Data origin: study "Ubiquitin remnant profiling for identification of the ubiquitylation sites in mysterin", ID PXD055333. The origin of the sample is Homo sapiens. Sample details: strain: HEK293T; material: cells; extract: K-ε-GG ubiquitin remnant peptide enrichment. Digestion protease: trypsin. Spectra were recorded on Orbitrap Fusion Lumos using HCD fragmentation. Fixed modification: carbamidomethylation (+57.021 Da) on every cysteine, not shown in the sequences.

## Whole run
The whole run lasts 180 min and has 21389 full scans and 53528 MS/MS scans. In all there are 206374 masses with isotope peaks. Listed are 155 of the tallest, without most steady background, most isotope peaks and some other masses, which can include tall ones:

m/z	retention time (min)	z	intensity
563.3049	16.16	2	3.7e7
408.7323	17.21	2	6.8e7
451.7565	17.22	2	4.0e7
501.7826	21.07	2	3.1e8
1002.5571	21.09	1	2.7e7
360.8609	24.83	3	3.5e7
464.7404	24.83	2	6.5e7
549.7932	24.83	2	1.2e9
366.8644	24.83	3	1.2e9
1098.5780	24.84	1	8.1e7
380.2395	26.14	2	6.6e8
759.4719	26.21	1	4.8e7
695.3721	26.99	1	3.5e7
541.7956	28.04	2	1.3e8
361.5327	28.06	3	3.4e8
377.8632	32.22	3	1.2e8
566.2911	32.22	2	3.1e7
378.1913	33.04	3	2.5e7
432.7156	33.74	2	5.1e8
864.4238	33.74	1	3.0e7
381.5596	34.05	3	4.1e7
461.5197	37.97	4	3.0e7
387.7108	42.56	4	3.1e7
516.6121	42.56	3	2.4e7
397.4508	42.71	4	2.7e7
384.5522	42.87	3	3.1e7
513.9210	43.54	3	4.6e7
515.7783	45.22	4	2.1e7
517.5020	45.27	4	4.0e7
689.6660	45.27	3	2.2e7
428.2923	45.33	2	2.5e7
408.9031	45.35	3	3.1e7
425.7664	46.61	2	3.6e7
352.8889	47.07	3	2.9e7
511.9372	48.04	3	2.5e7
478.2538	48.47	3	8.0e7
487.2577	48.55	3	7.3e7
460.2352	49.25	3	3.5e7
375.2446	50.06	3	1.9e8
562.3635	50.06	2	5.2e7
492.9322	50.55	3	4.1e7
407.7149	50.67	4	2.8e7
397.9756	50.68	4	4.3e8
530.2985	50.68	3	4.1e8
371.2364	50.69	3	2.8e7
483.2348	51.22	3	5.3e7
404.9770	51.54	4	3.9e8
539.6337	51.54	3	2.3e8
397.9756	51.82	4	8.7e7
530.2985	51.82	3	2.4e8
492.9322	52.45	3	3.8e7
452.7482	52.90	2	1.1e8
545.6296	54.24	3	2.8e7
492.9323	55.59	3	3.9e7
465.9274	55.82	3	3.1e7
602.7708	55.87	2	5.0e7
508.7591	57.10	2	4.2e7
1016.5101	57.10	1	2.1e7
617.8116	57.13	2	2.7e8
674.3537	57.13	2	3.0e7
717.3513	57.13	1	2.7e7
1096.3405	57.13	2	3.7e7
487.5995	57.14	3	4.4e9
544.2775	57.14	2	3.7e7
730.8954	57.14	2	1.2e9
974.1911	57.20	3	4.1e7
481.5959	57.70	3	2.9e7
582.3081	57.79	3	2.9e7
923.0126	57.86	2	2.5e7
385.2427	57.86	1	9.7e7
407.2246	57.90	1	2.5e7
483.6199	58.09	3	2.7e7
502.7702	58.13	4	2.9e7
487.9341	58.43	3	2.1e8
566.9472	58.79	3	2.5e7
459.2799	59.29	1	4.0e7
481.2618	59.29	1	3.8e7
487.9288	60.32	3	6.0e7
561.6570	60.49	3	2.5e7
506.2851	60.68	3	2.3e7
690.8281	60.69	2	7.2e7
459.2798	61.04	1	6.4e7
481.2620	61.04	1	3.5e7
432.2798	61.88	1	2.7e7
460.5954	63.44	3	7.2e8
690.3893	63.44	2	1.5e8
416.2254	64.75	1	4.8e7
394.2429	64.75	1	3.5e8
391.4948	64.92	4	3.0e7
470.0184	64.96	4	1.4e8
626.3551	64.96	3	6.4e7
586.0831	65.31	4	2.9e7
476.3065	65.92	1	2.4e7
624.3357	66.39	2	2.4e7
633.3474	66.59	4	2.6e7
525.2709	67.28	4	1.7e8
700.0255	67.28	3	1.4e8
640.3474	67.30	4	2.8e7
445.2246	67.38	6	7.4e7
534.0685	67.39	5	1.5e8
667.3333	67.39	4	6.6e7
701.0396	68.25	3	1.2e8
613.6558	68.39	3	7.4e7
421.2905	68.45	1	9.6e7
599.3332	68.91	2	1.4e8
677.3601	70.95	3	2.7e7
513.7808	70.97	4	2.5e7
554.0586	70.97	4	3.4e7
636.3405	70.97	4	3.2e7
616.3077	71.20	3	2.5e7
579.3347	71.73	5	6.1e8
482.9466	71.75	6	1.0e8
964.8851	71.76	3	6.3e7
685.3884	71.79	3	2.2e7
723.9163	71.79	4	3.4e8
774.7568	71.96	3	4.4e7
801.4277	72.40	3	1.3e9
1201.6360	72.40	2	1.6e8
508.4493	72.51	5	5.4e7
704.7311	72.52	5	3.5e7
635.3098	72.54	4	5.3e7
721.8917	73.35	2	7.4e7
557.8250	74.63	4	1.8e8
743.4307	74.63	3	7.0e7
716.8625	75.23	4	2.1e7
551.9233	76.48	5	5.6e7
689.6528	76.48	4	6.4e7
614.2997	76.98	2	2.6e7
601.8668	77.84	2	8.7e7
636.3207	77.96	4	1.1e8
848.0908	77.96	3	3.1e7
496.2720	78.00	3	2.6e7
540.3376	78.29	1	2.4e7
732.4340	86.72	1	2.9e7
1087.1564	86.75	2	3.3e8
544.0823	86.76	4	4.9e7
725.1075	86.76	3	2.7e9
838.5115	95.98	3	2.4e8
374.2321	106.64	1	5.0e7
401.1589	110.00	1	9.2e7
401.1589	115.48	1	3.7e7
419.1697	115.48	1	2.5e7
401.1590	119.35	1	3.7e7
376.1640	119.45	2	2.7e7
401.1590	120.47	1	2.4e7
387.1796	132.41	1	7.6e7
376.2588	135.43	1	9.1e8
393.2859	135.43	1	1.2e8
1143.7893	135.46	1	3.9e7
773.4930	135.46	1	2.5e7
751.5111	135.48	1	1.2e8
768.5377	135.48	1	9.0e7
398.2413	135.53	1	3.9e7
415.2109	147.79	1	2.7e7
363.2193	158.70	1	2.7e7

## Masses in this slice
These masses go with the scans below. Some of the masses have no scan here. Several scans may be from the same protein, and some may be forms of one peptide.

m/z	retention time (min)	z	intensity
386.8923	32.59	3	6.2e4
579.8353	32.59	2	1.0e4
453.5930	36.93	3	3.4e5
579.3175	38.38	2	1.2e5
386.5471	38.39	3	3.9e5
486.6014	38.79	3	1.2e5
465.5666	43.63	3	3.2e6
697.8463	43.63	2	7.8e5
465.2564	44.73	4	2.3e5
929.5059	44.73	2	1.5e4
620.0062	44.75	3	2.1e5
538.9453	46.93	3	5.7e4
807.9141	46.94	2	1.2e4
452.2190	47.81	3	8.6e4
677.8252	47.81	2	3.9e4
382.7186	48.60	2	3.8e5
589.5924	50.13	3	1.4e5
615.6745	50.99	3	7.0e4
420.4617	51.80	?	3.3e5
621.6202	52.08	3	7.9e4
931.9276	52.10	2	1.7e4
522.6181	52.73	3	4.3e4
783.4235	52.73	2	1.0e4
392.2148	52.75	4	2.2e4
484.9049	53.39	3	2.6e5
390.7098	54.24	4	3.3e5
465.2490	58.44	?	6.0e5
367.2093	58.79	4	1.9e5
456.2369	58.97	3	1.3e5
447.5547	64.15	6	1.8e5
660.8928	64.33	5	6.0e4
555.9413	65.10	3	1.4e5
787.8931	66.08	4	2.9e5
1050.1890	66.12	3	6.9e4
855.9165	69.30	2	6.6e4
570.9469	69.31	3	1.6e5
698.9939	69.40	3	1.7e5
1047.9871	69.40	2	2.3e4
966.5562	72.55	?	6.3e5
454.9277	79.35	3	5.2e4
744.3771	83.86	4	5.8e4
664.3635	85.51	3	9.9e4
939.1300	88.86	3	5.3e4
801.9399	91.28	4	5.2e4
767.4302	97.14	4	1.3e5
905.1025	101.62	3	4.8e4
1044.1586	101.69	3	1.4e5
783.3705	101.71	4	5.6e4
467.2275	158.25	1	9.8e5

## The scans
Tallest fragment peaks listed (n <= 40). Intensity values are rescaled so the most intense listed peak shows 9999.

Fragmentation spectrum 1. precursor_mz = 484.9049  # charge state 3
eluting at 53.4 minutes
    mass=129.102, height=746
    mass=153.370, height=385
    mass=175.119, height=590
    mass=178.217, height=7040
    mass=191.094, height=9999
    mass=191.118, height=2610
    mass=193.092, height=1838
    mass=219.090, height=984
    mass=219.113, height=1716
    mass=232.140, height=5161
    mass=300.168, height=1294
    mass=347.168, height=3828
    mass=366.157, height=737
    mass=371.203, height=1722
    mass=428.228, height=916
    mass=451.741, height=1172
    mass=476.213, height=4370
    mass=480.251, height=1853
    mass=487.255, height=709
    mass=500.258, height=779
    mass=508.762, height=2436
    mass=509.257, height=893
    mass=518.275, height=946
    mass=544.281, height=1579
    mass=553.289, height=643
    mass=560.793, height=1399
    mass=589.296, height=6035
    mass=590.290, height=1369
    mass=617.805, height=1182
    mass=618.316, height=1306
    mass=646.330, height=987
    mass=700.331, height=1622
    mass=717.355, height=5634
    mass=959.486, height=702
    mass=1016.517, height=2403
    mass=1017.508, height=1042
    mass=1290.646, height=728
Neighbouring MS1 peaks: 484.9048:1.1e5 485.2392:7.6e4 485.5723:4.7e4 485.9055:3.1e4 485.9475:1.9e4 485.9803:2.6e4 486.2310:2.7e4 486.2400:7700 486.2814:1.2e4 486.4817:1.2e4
Ion assignments: no ion series assigned
Candidates, best first: none found

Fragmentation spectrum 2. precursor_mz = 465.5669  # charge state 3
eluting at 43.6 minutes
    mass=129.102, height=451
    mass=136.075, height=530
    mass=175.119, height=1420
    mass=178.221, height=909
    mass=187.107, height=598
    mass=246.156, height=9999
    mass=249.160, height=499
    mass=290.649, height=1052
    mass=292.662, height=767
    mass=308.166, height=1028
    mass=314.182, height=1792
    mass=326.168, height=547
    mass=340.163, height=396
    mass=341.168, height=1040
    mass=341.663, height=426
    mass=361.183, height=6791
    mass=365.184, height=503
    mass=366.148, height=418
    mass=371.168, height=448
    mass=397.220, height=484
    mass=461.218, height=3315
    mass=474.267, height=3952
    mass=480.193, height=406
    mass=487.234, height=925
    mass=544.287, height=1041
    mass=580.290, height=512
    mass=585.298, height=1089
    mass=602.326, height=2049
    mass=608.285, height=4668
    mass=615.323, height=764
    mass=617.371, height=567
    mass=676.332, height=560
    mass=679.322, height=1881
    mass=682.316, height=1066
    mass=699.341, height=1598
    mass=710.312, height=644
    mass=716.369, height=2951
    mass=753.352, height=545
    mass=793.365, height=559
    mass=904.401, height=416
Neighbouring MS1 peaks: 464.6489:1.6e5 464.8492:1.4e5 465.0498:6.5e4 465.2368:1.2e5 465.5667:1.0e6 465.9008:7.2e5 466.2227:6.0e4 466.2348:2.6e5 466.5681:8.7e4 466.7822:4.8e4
Ion assignments: 175.119: y1, 246.156: y2, 361.183: y3, 474.267: y4, 602.326: y5, 716.369: y6, 314.182: b2, 461.218: b3, 608.285: b4, 679.322: b5, 340.163: b5++, 793.365: b6, 585.298: y5-NH3, 292.662: y5-H2O++, 699.341: y6-NH3, 397.220: b3-CH4SO, 544.287: b4-CH4SO, 615.323: b5-CH4SO, 904.401: b7-NH3, 580.290: a4, 366.148: AM[Oxidation]F internal, 480.193: M[Oxidation]FAN internal
Candidates, best first: {"K[GG]AM[Oxidation]FANQLDAR": "99%"}
Source protein: Fanconi anemia group I protein (FANCI, Q9NVI1)

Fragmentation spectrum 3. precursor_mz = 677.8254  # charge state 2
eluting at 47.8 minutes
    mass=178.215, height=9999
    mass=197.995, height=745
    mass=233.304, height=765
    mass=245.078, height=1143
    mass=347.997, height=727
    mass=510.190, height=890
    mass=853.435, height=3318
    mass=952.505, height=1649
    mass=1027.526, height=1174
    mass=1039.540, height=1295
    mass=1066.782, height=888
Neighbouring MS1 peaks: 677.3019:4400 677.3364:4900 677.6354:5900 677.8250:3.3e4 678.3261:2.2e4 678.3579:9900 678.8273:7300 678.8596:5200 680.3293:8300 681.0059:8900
Ion assignments: 853.435: y5, 952.505: y6, 1039.540: y7, 245.078: b2
Candidates, best first: {"DEASVYK[GG]ICR": "90%"}
Source protein: Protein O-GlcNAcase (OGA, O60502)

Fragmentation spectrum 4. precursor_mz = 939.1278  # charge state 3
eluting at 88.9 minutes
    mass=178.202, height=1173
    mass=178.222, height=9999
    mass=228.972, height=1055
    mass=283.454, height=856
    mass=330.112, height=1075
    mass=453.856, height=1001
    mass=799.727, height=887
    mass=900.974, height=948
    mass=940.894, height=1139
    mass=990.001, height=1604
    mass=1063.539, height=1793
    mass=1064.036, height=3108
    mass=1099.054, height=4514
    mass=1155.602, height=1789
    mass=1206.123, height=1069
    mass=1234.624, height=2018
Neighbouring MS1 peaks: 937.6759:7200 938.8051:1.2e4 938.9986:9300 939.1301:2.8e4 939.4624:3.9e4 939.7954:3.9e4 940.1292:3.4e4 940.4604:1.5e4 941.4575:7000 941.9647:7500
Ion assignments: 990.001: y15++, 1063.539: y16++, 1099.054: y17++, 1155.602: y18++, 1206.123: y19++, 1234.624: y20++, 330.112: b3-H2O, 1064.036: y16++ isotope
Candidates, best first: {"[Acetyl]-ASM[Oxidation]GTLAFDEYGRPFLIIK[GG]DQDR": "90%"}
Source protein: T-complex protein 1 subunit epsilon (CCT5, P48643)

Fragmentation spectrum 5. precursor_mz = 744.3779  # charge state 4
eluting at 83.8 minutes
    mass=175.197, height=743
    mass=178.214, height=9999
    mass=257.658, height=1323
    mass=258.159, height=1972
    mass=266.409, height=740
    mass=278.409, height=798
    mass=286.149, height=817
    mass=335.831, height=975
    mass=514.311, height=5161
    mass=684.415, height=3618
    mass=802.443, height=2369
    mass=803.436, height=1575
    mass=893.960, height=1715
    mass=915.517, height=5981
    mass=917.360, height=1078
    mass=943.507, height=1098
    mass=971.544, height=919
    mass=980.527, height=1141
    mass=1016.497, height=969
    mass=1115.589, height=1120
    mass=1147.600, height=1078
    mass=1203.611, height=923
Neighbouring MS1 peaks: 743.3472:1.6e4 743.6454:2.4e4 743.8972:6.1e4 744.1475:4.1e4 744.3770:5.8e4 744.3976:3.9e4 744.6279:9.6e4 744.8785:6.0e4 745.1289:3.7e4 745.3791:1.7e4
Ion assignments: 514.311: y3, 257.658: y3++, 684.415: y5, 915.517: y15++, 917.360: b12
Candidates, best first: {"GDSTGEAGAGGGVEPSLEHLLDIQGLPK[GG]R": "60%", "anything else": "40%"}
Source protein: Transmembrane and ubiquitin-like domain-containing protein 2 (TMUB2, Q71RG4), if the peptide is right

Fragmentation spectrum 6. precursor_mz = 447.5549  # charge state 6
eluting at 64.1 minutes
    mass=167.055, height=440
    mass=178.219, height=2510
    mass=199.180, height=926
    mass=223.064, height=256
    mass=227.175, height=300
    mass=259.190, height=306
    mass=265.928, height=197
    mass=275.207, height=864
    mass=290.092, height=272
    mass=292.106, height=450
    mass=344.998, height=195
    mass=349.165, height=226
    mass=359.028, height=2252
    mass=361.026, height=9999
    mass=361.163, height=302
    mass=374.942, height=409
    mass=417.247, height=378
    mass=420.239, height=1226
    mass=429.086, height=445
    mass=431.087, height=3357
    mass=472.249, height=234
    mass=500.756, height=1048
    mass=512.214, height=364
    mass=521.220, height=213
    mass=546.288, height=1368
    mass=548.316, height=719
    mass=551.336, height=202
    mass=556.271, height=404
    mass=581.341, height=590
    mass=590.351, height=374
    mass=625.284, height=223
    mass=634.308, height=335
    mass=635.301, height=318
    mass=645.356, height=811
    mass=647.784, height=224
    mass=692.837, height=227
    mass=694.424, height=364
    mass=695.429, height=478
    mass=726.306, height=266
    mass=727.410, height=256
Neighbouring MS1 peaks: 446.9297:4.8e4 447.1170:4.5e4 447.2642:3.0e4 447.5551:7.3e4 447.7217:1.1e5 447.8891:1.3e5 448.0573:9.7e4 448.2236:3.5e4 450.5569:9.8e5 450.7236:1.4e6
Ion assignments: no ion series assigned
Candidates, best first: not identified

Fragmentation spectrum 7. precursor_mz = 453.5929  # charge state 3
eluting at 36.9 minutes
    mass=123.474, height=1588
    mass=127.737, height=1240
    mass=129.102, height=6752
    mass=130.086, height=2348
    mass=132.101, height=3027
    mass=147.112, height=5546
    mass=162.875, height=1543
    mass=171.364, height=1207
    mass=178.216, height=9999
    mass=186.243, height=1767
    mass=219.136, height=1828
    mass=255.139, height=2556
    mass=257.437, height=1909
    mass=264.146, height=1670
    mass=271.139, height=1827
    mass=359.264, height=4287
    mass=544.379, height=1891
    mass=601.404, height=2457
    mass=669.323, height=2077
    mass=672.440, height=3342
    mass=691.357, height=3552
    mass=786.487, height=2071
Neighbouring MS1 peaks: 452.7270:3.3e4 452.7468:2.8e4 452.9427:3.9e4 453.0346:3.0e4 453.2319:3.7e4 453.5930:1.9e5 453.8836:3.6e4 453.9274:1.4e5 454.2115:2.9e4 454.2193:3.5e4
Ion assignments: 147.112: y1, 359.264: y3, 601.404: y4, 672.440: y5, 786.487: y6, 129.102: y1-H2O, 130.086: y1-NH3, 669.323: b6-H2O
Candidates, best first: {"EKESVNAK[GG]VLK": "99%"}
Source protein: Ubiquitin carboxyl-terminal hydrolase 14 (USP14, P54578)

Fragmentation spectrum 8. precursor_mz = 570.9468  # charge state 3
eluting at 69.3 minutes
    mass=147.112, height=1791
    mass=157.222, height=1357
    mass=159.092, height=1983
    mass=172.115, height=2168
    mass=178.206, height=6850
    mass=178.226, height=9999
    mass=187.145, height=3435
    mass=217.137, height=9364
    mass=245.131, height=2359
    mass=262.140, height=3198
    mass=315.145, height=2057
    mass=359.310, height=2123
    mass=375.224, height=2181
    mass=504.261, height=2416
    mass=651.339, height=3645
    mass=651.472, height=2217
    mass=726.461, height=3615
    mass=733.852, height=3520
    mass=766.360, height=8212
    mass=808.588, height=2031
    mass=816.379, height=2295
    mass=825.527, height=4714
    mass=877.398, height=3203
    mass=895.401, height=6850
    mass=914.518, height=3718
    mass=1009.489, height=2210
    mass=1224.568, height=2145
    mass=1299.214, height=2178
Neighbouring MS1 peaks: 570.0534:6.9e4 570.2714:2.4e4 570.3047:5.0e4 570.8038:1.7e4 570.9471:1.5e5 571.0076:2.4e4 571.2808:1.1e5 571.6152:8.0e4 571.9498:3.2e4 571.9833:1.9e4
Ion assignments: 147.112: y1, 262.140: y2, 375.224: y3, 504.261: y4, 651.339: y5, 766.360: y6, 895.401: y7, 1224.568: y10, 733.852: y11++, 245.131: b2, 877.398: y7-H2O, 217.137: a2
Candidates, best first: {"MIK[GG]SELEDFELDK": "99%"}
Source protein: Fanconi anemia group I protein (FANCI, Q9NVI1)

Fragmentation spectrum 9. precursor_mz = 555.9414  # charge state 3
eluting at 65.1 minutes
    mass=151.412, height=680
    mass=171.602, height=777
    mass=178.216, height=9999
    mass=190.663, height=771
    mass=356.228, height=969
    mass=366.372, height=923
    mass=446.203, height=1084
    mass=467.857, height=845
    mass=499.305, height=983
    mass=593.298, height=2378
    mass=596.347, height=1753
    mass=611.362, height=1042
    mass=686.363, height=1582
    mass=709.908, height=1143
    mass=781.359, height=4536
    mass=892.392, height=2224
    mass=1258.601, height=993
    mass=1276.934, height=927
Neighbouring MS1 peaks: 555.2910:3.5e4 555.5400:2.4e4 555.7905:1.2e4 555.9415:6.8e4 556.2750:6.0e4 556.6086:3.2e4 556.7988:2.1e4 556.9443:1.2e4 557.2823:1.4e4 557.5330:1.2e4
Ion assignments: 593.298: y5, 781.359: y7, 356.228: b2, 686.363: b5, 892.392: y8-NH3, 446.203: y8-H2O++
Candidates, best first: {"K[GG]IWGSAQGMDSMLK": "90%"}
Source protein: Chromodomain Y-like protein (CDYL, Q9Y232)

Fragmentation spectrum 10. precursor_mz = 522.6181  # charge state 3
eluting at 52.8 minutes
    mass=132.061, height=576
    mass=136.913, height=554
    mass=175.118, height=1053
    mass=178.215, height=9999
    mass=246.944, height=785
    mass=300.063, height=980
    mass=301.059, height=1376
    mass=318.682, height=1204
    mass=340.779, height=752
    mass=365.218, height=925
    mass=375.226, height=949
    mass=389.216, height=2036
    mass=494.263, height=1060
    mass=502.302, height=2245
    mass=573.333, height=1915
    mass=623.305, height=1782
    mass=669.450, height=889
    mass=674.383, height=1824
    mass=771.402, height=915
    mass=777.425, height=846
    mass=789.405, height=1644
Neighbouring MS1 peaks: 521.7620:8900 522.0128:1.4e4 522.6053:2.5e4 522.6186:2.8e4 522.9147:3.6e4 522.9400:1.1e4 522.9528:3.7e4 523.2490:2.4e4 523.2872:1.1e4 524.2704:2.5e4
Ion assignments: 175.118: y1, 389.216: y3, 502.302: y4, 573.333: y5, 674.383: y6, 789.405: y7, 777.425: b7, 771.402: y7-H2O
Candidates, best first: {"GHK[GG]GGILDTAIVDR": "90%"}
Source protein: Proteasomal ATPase-associated factor 1 (PAAF1, Q9BRP4)

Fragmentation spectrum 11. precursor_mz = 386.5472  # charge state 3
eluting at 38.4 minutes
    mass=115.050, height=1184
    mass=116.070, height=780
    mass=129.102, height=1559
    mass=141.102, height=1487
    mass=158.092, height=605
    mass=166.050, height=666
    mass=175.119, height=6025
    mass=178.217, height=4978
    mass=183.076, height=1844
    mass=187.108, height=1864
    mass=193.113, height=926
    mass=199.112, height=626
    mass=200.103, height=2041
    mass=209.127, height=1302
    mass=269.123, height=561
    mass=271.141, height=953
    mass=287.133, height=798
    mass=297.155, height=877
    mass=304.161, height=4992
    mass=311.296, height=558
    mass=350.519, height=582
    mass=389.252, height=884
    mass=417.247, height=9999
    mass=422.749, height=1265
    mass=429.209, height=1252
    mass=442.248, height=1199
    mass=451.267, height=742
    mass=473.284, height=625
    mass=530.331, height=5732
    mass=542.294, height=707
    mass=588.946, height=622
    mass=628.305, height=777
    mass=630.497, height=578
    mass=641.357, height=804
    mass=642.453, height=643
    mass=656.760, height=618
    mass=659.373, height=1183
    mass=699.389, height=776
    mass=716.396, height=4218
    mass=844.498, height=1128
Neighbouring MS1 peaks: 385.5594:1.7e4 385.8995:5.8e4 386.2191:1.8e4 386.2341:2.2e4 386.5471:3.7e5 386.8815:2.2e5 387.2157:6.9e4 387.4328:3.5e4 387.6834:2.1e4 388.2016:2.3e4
Ion assignments: 175.119: y1, 304.161: y2, 417.247: y3, 209.127: y3++, 530.331: y4, 659.373: y5, 716.396: y6, 200.103: b2, 442.248: b3, 628.305: b5, 158.092: y1-NH3, 287.133: y2-NH3, 641.357: y5-H2O, 183.076: b2-NH3, 429.209: K[GG]GE internal, 542.294: K[GG]GEL internal
Candidates, best first: {"AQK[GG]GELLER": "99%"}
Source protein: Centromere/kinetochore protein zw10 homolog (ZW10, O43264)

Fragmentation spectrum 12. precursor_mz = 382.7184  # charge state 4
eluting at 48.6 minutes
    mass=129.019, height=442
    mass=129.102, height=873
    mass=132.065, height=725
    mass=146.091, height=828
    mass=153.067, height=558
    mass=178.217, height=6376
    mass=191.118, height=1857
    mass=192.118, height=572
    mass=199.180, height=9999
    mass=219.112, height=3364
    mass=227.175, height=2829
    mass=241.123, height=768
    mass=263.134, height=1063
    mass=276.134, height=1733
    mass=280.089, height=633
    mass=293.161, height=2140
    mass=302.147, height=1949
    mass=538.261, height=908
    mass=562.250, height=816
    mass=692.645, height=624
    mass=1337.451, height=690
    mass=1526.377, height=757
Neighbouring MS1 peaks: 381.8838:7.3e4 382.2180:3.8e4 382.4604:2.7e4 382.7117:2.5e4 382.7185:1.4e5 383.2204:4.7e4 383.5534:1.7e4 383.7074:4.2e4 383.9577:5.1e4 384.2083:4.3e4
Ion assignments: no ion series assigned
Candidates, best first: unidentified

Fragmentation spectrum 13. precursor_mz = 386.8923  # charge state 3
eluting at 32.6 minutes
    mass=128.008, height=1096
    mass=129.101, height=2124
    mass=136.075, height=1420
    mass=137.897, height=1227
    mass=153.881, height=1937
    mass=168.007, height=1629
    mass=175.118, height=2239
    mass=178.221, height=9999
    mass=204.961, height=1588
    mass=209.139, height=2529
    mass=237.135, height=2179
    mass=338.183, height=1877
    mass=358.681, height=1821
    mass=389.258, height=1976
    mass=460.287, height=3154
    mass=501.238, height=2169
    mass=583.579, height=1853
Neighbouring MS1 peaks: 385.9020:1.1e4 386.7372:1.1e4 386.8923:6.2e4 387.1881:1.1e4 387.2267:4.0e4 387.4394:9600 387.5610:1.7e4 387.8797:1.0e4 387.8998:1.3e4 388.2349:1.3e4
Ion assignments: 389.258: y2, 460.287: y3, 237.135: b2, 338.183: b3, 501.238: b4, 129.101: y1-H2O, 209.139: a2, 136.075: immonium Y
Candidates, best first: {"HVTYVVAK[GG]K": "95%"}
Source protein: pre-rRNA 2'-O-ribose RNA methyltransferase FTSJ3 (FTSJ3, Q8IY81)

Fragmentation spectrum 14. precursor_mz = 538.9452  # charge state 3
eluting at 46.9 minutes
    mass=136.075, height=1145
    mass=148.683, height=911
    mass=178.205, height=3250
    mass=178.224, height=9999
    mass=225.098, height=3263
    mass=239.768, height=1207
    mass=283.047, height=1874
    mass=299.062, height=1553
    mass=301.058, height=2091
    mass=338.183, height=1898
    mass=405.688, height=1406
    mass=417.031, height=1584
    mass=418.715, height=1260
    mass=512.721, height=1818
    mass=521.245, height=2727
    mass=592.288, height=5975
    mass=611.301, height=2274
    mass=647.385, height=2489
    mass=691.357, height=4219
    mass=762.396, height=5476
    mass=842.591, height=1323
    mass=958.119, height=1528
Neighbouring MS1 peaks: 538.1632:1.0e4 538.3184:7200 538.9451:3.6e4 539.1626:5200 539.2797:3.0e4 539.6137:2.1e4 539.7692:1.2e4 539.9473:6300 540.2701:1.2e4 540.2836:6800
Ion assignments: 521.245: y4, 592.288: y5, 691.357: y6, 762.396: y7, 225.098: b2, 338.183: b3, 611.301: b6, 418.715: b7-NH3++
Candidates, best first: {"SHIMAAK[GG]AVANTMR": "99%"}
Source protein: T-complex protein 1 subunit epsilon (CCT5, P48643)

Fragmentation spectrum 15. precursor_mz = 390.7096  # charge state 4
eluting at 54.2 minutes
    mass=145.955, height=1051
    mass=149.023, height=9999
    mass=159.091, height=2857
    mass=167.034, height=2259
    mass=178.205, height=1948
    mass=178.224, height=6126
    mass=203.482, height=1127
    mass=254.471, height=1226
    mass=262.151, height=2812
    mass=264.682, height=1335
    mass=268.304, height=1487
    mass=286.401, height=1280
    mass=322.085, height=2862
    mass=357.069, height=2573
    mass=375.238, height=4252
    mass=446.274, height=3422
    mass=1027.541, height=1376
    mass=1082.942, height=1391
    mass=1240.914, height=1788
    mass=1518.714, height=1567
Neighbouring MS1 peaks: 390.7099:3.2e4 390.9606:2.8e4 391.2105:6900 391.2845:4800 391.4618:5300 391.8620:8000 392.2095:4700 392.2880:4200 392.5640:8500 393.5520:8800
Ion assignments: 262.151: y2, 375.238: y3, 446.274: y4, 159.091: immonium W
Candidates, best first: {"EK[GG]DEKIAWALSR": "45%", "EKDEK[GG]IAWALSR": "40%"}
The peaks do not settle the modification site.
Source protein: Lactoylglutathione lyase (GLO1, Q04760)

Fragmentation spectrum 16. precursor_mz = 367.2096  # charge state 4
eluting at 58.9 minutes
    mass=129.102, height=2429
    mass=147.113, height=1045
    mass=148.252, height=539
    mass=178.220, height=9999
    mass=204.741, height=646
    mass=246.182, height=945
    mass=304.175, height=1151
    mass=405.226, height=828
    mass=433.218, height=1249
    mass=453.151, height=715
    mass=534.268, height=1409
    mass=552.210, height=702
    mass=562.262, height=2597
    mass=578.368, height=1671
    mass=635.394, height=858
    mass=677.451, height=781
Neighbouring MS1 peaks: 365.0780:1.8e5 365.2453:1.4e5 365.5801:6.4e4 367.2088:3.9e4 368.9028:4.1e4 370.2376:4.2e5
Ion assignments: 147.113: y1, 246.182: y2, 635.394: y4, 304.175: b2, 433.218: b3, 562.262: b4, 129.102: y1-H2O, 405.226: a3, 534.268: a4
Candidates, best first: {"RFEELGVK[GG]FVK": "99%"}
Source protein: Lactoylglutathione lyase (GLO1, Q04760)

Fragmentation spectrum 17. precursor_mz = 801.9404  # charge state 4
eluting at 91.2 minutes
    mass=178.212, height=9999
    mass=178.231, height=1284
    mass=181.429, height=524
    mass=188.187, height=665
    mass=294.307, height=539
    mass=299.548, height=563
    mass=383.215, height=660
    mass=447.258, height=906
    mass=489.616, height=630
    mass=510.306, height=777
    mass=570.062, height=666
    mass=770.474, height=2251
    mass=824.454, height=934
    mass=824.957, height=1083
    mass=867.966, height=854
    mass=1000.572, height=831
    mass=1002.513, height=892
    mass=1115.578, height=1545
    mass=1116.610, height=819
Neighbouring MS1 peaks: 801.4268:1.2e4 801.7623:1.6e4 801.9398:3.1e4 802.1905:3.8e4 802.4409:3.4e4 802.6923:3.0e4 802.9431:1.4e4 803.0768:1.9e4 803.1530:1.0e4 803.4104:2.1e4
Ion assignments: 447.258: y4, 770.474: y7, 1000.572: y9, 1115.578: y10, 510.306: b9++, 867.966: b16++
Candidates, best first: {"VAIEHLDKISDSVLVDIK[GG]DTEPLIQTAK": "50%", "VAIEHLDK[GG]ISDSVLVDIKDTEPLIQTAK": "10%", "anything else": "40%"}
The peaks do not settle the modification site.
Source protein: T-complex protein 1 subunit epsilon (CCT5, P48643), if the peptide is right

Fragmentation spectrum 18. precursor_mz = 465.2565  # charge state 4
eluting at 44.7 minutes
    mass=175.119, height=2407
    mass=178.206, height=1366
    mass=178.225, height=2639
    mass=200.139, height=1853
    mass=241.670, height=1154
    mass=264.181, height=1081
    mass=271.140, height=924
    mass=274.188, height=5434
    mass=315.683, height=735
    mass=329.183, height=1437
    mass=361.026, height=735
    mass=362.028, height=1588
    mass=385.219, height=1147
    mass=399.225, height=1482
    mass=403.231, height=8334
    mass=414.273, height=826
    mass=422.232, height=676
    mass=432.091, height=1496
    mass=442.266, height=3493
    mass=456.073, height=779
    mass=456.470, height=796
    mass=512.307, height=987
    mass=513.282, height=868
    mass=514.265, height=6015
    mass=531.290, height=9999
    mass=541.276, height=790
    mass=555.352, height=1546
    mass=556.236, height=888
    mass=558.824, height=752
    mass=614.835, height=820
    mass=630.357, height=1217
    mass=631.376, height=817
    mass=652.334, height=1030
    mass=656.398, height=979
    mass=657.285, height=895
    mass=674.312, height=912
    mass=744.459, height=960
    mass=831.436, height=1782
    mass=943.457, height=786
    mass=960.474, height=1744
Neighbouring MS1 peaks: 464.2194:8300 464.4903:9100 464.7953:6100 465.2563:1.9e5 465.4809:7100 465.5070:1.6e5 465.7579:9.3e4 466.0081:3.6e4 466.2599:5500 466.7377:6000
Ion assignments: 175.119: y1, 274.188: y2, 403.231: y3, 531.290: y4, 630.357: y5, 315.683: y5++, 831.436: y7, 960.474: y8, 652.334: y10++, 200.139: b2, 329.183: b3, 442.266: b4, 555.352: b5, 656.398: b6, 614.835: b10++, 385.219: y3-H2O, 513.282: y4-H2O, 514.265: y4-NH3, 943.457: y8-NH3, 414.273: a4
Candidates, best first: {"AKEILTK[GG]ESNVQEVR": "99%"}
Source protein: Serine/threonine-protein phosphatase 2A catalytic subunit alpha isoform (PPP2CA, P67775) (or a close relative)

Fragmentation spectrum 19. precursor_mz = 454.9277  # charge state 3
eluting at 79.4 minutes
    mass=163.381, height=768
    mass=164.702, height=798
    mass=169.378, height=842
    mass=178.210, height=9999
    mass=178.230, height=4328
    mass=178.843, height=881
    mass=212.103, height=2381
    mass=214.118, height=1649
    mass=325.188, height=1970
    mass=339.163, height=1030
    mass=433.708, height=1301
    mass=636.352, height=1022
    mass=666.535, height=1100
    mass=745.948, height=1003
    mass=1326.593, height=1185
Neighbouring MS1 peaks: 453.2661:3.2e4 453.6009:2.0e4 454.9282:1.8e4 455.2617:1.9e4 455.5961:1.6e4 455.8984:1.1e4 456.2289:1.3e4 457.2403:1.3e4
Ion assignments: no ion series assigned
Candidates, best first: no confident match

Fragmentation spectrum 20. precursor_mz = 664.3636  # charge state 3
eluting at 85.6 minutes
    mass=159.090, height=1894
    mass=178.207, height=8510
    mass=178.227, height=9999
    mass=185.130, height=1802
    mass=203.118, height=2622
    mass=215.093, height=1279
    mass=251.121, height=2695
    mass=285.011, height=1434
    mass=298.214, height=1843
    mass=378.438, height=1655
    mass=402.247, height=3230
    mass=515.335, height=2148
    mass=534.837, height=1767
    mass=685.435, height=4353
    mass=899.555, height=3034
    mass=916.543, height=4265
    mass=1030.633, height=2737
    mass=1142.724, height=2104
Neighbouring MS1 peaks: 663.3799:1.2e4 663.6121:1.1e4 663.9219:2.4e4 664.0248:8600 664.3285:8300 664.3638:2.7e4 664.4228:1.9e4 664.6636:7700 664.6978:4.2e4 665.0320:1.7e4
Ion assignments: 402.247: y4, 515.335: y5, 685.435: y7, 899.555: y9, 251.121: a2
Candidates, best first: {"FMGTELNGK[GG]TLGILGLGR": "60%", "anything else": "40%"}
Source protein: D-3-phosphoglycerate dehydrogenase (PHGDH, O43175), if the peptide is right

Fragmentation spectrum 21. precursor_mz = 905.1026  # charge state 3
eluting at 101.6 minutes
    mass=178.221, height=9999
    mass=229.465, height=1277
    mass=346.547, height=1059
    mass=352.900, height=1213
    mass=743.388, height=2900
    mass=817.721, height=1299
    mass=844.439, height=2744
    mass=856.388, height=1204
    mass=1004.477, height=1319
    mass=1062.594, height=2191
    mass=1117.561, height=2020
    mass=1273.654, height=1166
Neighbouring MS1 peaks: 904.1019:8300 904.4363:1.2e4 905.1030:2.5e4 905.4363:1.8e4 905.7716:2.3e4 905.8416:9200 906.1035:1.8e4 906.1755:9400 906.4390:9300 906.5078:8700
Ion assignments: 743.388: y6, 844.439: y7, 1004.477: y8, 1117.561: y9
Candidates, best first: {"DVK[GG]FPLMLDMYELCTPELQEK": "60%", "anything else": "40%"}
Source protein: Ubiquitin carboxyl-terminal hydrolase 14 (USP14, P54578), if the peptide is right

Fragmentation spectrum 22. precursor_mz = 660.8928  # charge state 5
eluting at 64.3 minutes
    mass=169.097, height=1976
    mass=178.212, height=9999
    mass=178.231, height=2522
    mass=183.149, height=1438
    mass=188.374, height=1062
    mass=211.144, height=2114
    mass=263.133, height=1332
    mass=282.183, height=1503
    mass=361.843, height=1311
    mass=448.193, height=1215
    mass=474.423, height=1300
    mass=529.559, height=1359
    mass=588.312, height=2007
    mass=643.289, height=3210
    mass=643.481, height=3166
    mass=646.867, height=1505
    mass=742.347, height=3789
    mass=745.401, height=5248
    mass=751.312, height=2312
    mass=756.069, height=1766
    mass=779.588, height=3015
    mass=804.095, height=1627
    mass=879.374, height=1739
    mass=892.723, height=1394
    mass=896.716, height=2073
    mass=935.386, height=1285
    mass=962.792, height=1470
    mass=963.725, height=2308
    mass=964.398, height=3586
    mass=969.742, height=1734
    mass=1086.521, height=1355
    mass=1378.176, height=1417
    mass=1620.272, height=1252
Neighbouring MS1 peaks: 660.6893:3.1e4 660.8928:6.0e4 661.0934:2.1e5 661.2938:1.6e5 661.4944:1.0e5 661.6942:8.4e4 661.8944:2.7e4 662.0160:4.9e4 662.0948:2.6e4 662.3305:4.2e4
Ion assignments: no ion series assigned
Candidates, best first: unassigned

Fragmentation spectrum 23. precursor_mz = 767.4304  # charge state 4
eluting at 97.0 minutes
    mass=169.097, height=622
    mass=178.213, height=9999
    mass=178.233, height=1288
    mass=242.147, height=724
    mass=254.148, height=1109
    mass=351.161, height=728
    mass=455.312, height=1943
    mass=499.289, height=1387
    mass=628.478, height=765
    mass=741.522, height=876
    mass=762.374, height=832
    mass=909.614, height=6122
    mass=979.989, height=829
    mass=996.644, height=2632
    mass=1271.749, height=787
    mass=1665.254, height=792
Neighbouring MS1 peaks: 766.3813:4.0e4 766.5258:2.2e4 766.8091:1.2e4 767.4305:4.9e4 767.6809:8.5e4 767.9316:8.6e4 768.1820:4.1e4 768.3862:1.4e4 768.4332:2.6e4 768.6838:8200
Ion assignments: 741.522: y7, 909.614: y9, 455.312: y9++, 996.644: y10, 499.289: b5, 254.148: b3-H2O, 169.097: PA internal
Candidates, best first: {"GTIQVITQGTSLK[GG]NAGNCLSPAVIVGLLK": "60%", "anything else": "40%"}
Source protein: D-3-phosphoglycerate dehydrogenase (PHGDH, O43175), if the peptide is right

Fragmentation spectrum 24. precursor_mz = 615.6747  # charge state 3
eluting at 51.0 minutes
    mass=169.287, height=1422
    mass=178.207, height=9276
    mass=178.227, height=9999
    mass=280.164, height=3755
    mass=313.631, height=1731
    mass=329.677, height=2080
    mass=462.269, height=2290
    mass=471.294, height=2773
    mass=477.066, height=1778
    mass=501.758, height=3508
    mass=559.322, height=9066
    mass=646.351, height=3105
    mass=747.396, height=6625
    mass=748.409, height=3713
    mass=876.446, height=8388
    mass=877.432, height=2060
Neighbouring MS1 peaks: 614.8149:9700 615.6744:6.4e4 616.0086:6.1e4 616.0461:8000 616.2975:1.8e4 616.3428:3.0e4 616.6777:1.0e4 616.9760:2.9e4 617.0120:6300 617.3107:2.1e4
Ion assignments: 462.269: y4, 559.322: y5, 280.164: y5++, 646.351: y6, 747.396: y7, 876.446: y8
Candidates, best first: {"KVLDGK[GG]TIETSPSLSR": "55%", "K[GG]VLDGKTIETSPSLSR": "35%"}
The peaks do not settle the modification site.
Source protein: Fanconi anemia group I protein (FANCI, Q9NVI1)

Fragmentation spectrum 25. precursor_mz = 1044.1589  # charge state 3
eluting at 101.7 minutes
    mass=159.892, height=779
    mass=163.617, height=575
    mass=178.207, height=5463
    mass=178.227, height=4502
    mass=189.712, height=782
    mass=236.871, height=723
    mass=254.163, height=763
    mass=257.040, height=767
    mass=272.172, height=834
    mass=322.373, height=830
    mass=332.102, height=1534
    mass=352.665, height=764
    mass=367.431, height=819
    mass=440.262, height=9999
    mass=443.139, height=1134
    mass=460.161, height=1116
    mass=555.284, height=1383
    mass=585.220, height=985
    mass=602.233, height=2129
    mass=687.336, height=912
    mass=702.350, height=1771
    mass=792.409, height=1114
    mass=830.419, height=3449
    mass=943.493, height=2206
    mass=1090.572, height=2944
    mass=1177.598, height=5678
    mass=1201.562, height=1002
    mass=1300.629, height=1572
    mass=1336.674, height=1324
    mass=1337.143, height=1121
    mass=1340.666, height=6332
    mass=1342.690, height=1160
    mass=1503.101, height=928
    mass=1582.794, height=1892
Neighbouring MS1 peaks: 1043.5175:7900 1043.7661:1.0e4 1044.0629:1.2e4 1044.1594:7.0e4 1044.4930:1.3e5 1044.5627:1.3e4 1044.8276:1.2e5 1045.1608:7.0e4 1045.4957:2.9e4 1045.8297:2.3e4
Ion assignments: 272.172: y2, 440.262: y4, 555.284: y5, 702.350: y6, 830.419: y7, 943.493: y8, 1090.572: y9, 1177.598: y10, 1340.666: y11, 1582.794: y12, 1300.629: y21++, 332.102: b3, 460.161: b4, 602.233: b6, 254.163: y2-H2O, 443.139: b4-NH3, 585.220: b6-NH3
Candidates, best first: {"CGNQAAIM[Oxidation]ELDDTLK[GG]YSFLQFDPAPR": "99%"}
Source protein: Serine/threonine-protein phosphatase 2A catalytic subunit alpha isoform (PPP2CA, P67775) (or a close relative)

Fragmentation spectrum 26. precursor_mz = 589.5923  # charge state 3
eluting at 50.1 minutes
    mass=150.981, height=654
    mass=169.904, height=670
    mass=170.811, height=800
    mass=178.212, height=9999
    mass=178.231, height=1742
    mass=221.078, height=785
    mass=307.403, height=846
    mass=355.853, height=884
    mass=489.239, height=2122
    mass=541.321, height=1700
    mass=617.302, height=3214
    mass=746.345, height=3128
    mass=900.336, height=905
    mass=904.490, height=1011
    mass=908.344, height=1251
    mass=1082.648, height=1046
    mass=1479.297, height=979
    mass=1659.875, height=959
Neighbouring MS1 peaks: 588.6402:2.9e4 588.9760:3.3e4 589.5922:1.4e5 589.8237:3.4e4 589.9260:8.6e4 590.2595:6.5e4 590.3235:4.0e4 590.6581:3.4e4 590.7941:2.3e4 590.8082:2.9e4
Ion assignments: 489.239: y4, 617.302: y5, 746.345: y6, 908.344: b6
Candidates, best first: {"CNMK[GG]MELEQANER": "90%"}
Source protein: Chromodomain Y-like protein (CDYL, Q9Y232)

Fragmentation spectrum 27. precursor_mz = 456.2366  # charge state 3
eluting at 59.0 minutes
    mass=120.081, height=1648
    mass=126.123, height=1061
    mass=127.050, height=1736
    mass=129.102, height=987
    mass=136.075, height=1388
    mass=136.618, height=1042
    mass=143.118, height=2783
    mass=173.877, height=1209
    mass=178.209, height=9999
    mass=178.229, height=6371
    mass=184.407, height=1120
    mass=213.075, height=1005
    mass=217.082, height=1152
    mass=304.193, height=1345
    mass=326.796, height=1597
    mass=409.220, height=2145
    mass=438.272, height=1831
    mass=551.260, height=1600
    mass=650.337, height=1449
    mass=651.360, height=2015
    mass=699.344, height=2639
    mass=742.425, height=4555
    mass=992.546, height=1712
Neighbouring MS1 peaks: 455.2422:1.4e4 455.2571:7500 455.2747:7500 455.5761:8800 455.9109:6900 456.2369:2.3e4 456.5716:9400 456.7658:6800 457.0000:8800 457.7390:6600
Ion assignments: 409.220: y3, 651.360: y4, 992.546: y7, 136.075: immonium Y
Candidates, best first: {"GDTTDLLK[GG]YAR": "90%"}
Source protein: Centromere/kinetochore protein zw10 homolog (ZW10, O43264)

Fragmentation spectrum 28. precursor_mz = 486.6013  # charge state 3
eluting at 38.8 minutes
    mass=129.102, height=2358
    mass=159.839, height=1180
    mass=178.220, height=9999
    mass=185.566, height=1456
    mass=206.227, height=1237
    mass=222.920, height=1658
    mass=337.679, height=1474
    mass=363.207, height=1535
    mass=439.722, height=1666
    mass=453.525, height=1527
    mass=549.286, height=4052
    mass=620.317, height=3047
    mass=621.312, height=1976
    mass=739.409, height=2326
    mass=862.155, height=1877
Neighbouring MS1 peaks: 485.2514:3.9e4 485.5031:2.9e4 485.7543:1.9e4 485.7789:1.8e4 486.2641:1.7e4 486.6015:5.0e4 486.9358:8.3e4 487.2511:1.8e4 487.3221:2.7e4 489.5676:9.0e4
Ion assignments: 549.286: y5, 620.317: y6, 739.409: b6
Candidates, best first: {"KEK[GG]PAAVATAMAR": "75%", "K[GG]EKPAAVATAMAR": "15%"}
The peaks do not settle the modification site.
Source protein: Fanconi anemia group I protein (FANCI, Q9NVI1)

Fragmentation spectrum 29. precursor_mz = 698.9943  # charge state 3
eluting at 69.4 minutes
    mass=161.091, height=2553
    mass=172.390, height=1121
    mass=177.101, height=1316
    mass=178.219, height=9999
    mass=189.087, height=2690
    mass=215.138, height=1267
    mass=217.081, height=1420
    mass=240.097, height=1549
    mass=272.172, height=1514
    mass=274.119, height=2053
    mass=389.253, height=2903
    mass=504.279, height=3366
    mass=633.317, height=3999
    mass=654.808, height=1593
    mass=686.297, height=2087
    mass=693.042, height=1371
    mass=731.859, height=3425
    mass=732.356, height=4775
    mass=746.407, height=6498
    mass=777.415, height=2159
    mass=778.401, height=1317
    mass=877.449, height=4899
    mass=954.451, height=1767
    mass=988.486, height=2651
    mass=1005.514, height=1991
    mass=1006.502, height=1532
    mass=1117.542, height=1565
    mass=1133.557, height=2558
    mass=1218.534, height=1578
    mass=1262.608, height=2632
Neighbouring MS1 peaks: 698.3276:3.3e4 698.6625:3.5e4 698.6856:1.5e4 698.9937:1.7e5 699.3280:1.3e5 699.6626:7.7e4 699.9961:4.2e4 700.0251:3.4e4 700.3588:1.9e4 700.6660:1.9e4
Ion assignments: 389.253: y2, 504.279: y3, 633.317: y4, 746.407: y5, 877.449: y6, 1005.514: y7, 1133.557: y8, 1262.608: y9, 189.087: b2, 1218.534: b10, 988.486: y7-NH3, 161.091: a2, 217.081: SE internal, 274.119: SW internal
Candidates, best first: {"TSEESWIEQQMLEDK[GG]K": "98%"}
Source protein: OTU domain-containing protein 5 (OTUD5, Q96G74)

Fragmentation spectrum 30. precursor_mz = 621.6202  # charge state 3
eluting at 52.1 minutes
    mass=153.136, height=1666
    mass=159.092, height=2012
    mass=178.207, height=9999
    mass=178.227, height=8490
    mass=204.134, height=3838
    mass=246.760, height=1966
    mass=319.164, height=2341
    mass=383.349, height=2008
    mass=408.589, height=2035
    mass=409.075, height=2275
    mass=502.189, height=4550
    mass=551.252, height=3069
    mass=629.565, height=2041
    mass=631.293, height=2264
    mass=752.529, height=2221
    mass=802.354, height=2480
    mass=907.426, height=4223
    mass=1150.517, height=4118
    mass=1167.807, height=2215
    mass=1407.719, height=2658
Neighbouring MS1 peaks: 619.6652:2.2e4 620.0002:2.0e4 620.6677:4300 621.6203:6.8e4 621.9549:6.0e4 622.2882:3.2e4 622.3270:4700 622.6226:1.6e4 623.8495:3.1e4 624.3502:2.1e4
Ion assignments: 204.134: y2, 319.164: y3, 551.252: y5, 907.426: y7, 1150.517: y9, 631.293: y10-NH3++, 802.354: y13-NH3++, 159.092: immonium W
Candidates, best first: {"NQDNLQGWNK[GG]TMDGK": "90%"}
Source protein: UMP-CMP kinase (CMPK1, P30085)

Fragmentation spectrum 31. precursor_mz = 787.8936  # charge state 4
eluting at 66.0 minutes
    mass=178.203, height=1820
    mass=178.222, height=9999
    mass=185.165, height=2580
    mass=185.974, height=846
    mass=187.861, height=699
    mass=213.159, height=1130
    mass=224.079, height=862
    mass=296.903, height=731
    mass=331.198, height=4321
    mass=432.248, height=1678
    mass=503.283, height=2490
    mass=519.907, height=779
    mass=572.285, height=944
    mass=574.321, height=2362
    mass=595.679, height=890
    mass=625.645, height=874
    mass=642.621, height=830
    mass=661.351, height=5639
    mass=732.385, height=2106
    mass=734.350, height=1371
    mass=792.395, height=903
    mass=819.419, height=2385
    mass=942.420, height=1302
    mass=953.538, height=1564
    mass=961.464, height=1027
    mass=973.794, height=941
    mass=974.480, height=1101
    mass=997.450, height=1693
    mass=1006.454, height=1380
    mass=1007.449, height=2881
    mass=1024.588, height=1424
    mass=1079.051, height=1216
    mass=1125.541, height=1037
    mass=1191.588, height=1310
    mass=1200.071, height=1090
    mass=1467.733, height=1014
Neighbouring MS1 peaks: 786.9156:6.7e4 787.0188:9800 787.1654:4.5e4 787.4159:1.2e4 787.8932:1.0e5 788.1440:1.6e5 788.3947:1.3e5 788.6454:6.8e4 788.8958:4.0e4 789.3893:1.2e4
Ion assignments: 331.198: y3, 432.248: y4, 503.283: y5, 574.321: y6, 661.351: y7, 732.385: y8, 819.419: y9, 1006.454: y20++, 213.159: b2, 953.538: b7, 1024.588: b8, 792.395: b13++, 997.450: y20-H2O++, 1200.071: b21-H2O++, 185.165: a2
Candidates, best first: {"VLQQK[GG]LEAIEDDSVKETDSSSASAATPSK": "90%"}
Source protein: Ubiquitin carboxyl-terminal hydrolase 14 (USP14, P54578)

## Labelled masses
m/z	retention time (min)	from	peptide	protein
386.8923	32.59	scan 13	HVTYVVAK[GG]K	FTSJ3
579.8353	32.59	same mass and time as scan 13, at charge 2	HVTYVVAK[GG]K	FTSJ3
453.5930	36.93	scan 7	EKESVNAK[GG]VLK	USP14
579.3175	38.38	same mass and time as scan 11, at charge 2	AQK[GG]GELLER	ZW10
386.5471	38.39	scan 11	AQK[GG]GELLER	ZW10
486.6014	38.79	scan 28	KEK[GG]PAAVATAMAR (site uncertain)	FANCI
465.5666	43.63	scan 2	K[GG]AM[Oxidation]FANQLDAR	FANCI
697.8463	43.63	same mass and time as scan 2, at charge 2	K[GG]AM[Oxidation]FANQLDAR	FANCI
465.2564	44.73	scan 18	AKEILTK[GG]ESNVQEVR	PPP2CA (or a close relative)
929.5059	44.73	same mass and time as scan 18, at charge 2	AKEILTK[GG]ESNVQEVR	PPP2CA (or a close relative)
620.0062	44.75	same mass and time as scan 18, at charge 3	AKEILTK[GG]ESNVQEVR	PPP2CA (or a close relative)
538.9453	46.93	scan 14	SHIMAAK[GG]AVANTMR	CCT5
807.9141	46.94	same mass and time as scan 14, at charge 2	SHIMAAK[GG]AVANTMR	CCT5
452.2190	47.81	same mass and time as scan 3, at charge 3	DEASVYK[GG]ICR	OGA
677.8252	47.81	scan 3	DEASVYK[GG]ICR	OGA
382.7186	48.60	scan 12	no label	-
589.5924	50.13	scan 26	CNMK[GG]MELEQANER	CDYL
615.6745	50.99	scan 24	KVLDGK[GG]TIETSPSLSR (site uncertain)	FANCI
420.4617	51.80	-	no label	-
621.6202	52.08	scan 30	NQDNLQGWNK[GG]TMDGK	CMPK1
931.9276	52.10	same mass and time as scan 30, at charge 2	NQDNLQGWNK[GG]TMDGK	CMPK1
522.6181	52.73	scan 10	GHK[GG]GGILDTAIVDR	PAAF1
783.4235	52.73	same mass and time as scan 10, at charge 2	GHK[GG]GGILDTAIVDR	PAAF1
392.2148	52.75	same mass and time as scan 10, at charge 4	GHK[GG]GGILDTAIVDR	PAAF1
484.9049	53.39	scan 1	no label	-
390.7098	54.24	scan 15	EK[GG]DEKIAWALSR (site uncertain)	GLO1
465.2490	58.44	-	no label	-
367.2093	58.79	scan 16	RFEELGVK[GG]FVK	GLO1
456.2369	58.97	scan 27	GDTTDLLK[GG]YAR	ZW10
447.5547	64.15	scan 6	no label	-
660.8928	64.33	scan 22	no label	-
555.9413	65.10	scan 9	K[GG]IWGSAQGMDSMLK	CDYL
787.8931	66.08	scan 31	VLQQK[GG]LEAIEDDSVKETDSSSASAATPSK	USP14
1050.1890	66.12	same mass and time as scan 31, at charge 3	VLQQK[GG]LEAIEDDSVKETDSSSASAATPSK	USP14
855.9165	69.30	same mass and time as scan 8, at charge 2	MIK[GG]SELEDFELDK	FANCI
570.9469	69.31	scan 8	MIK[GG]SELEDFELDK	FANCI
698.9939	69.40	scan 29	TSEESWIEQQMLEDK[GG]K	OTUD5
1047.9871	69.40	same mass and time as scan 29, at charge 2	TSEESWIEQQMLEDK[GG]K	OTUD5
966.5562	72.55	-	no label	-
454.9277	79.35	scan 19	no label	-
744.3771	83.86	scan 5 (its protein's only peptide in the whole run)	GDSTGEAGAGGGVEPSLEHLLDIQGLPK[GG]R (uncertain)	TMUB2, if the peptide is right (rests on one peptide)
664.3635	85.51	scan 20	FMGTELNGK[GG]TLGILGLGR (uncertain)	PHGDH, if the peptide is right
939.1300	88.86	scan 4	[Acetyl]-ASM[Oxidation]GTLAFDEYGRPFLIIK[GG]DQDR	CCT5
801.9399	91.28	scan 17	VAIEHLDKISDSVLVDIK[GG]DTEPLIQTAK (only a guess)	CCT5, if the peptide is right
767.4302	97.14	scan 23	GTIQVITQGTSLK[GG]NAGNCLSPAVIVGLLK (uncertain)	PHGDH, if the peptide is right
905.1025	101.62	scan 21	DVK[GG]FPLMLDMYELCTPELQEK (uncertain)	USP14, if the peptide is right
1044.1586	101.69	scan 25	CGNQAAIM[Oxidation]ELDDTLK[GG]YSFLQFDPAPR	PPP2CA (or a close relative)
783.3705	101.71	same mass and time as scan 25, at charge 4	CGNQAAIM[Oxidation]ELDDTLK[GG]YSFLQFDPAPR	PPP2CA (or a close relative)
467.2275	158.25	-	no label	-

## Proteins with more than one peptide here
- Scans 2, 8, 24 and 28: 4 peptides of Fanconi anemia group I protein (FANCI, Q9NVI1). These scans cover residues 397-412, 523-533, 713-725 and 1230-1242 of its 1328 residues.
- Scans 4 and 14: 2 peptides of T-complex protein 1 subunit epsilon (CCT5, P48643). These scans cover residues 2-24 and 36-49 of its 541 residues. Scan 17 may belong here too.
- Scans 7 and 31: 2 peptides of Ubiquitin carboxyl-terminal hydrolase 14 (USP14, P54578). These scans cover residues 210-238 and 335-345 of its 494 residues. Scan 21 may belong here too.
- Scans 9 and 26: 2 peptides of Chromodomain Y-like protein (CDYL, Q9Y232). These scans cover residues 557-569 and 576-589 of its 598 residues.
- Scans 11 and 27: 2 peptides of Centromere/kinetochore protein zw10 homolog (ZW10, O43264). These scans cover residues 383-393 and 595-603 of its 779 residues.
- Scans 15 and 16: 2 peptides of Lactoylglutathione lyase (GLO1, Q04760). These scans cover residues 84-95 and 141-151 of its 184 residues.
- Scans 18 and 25: 2 peptides of Serine/threonine-protein phosphatase 2A catalytic subunit alpha isoform (PPP2CA, P67775). These scans cover residues 35-49 and 269-294 of its 309 residues. Each could also come from a close relative.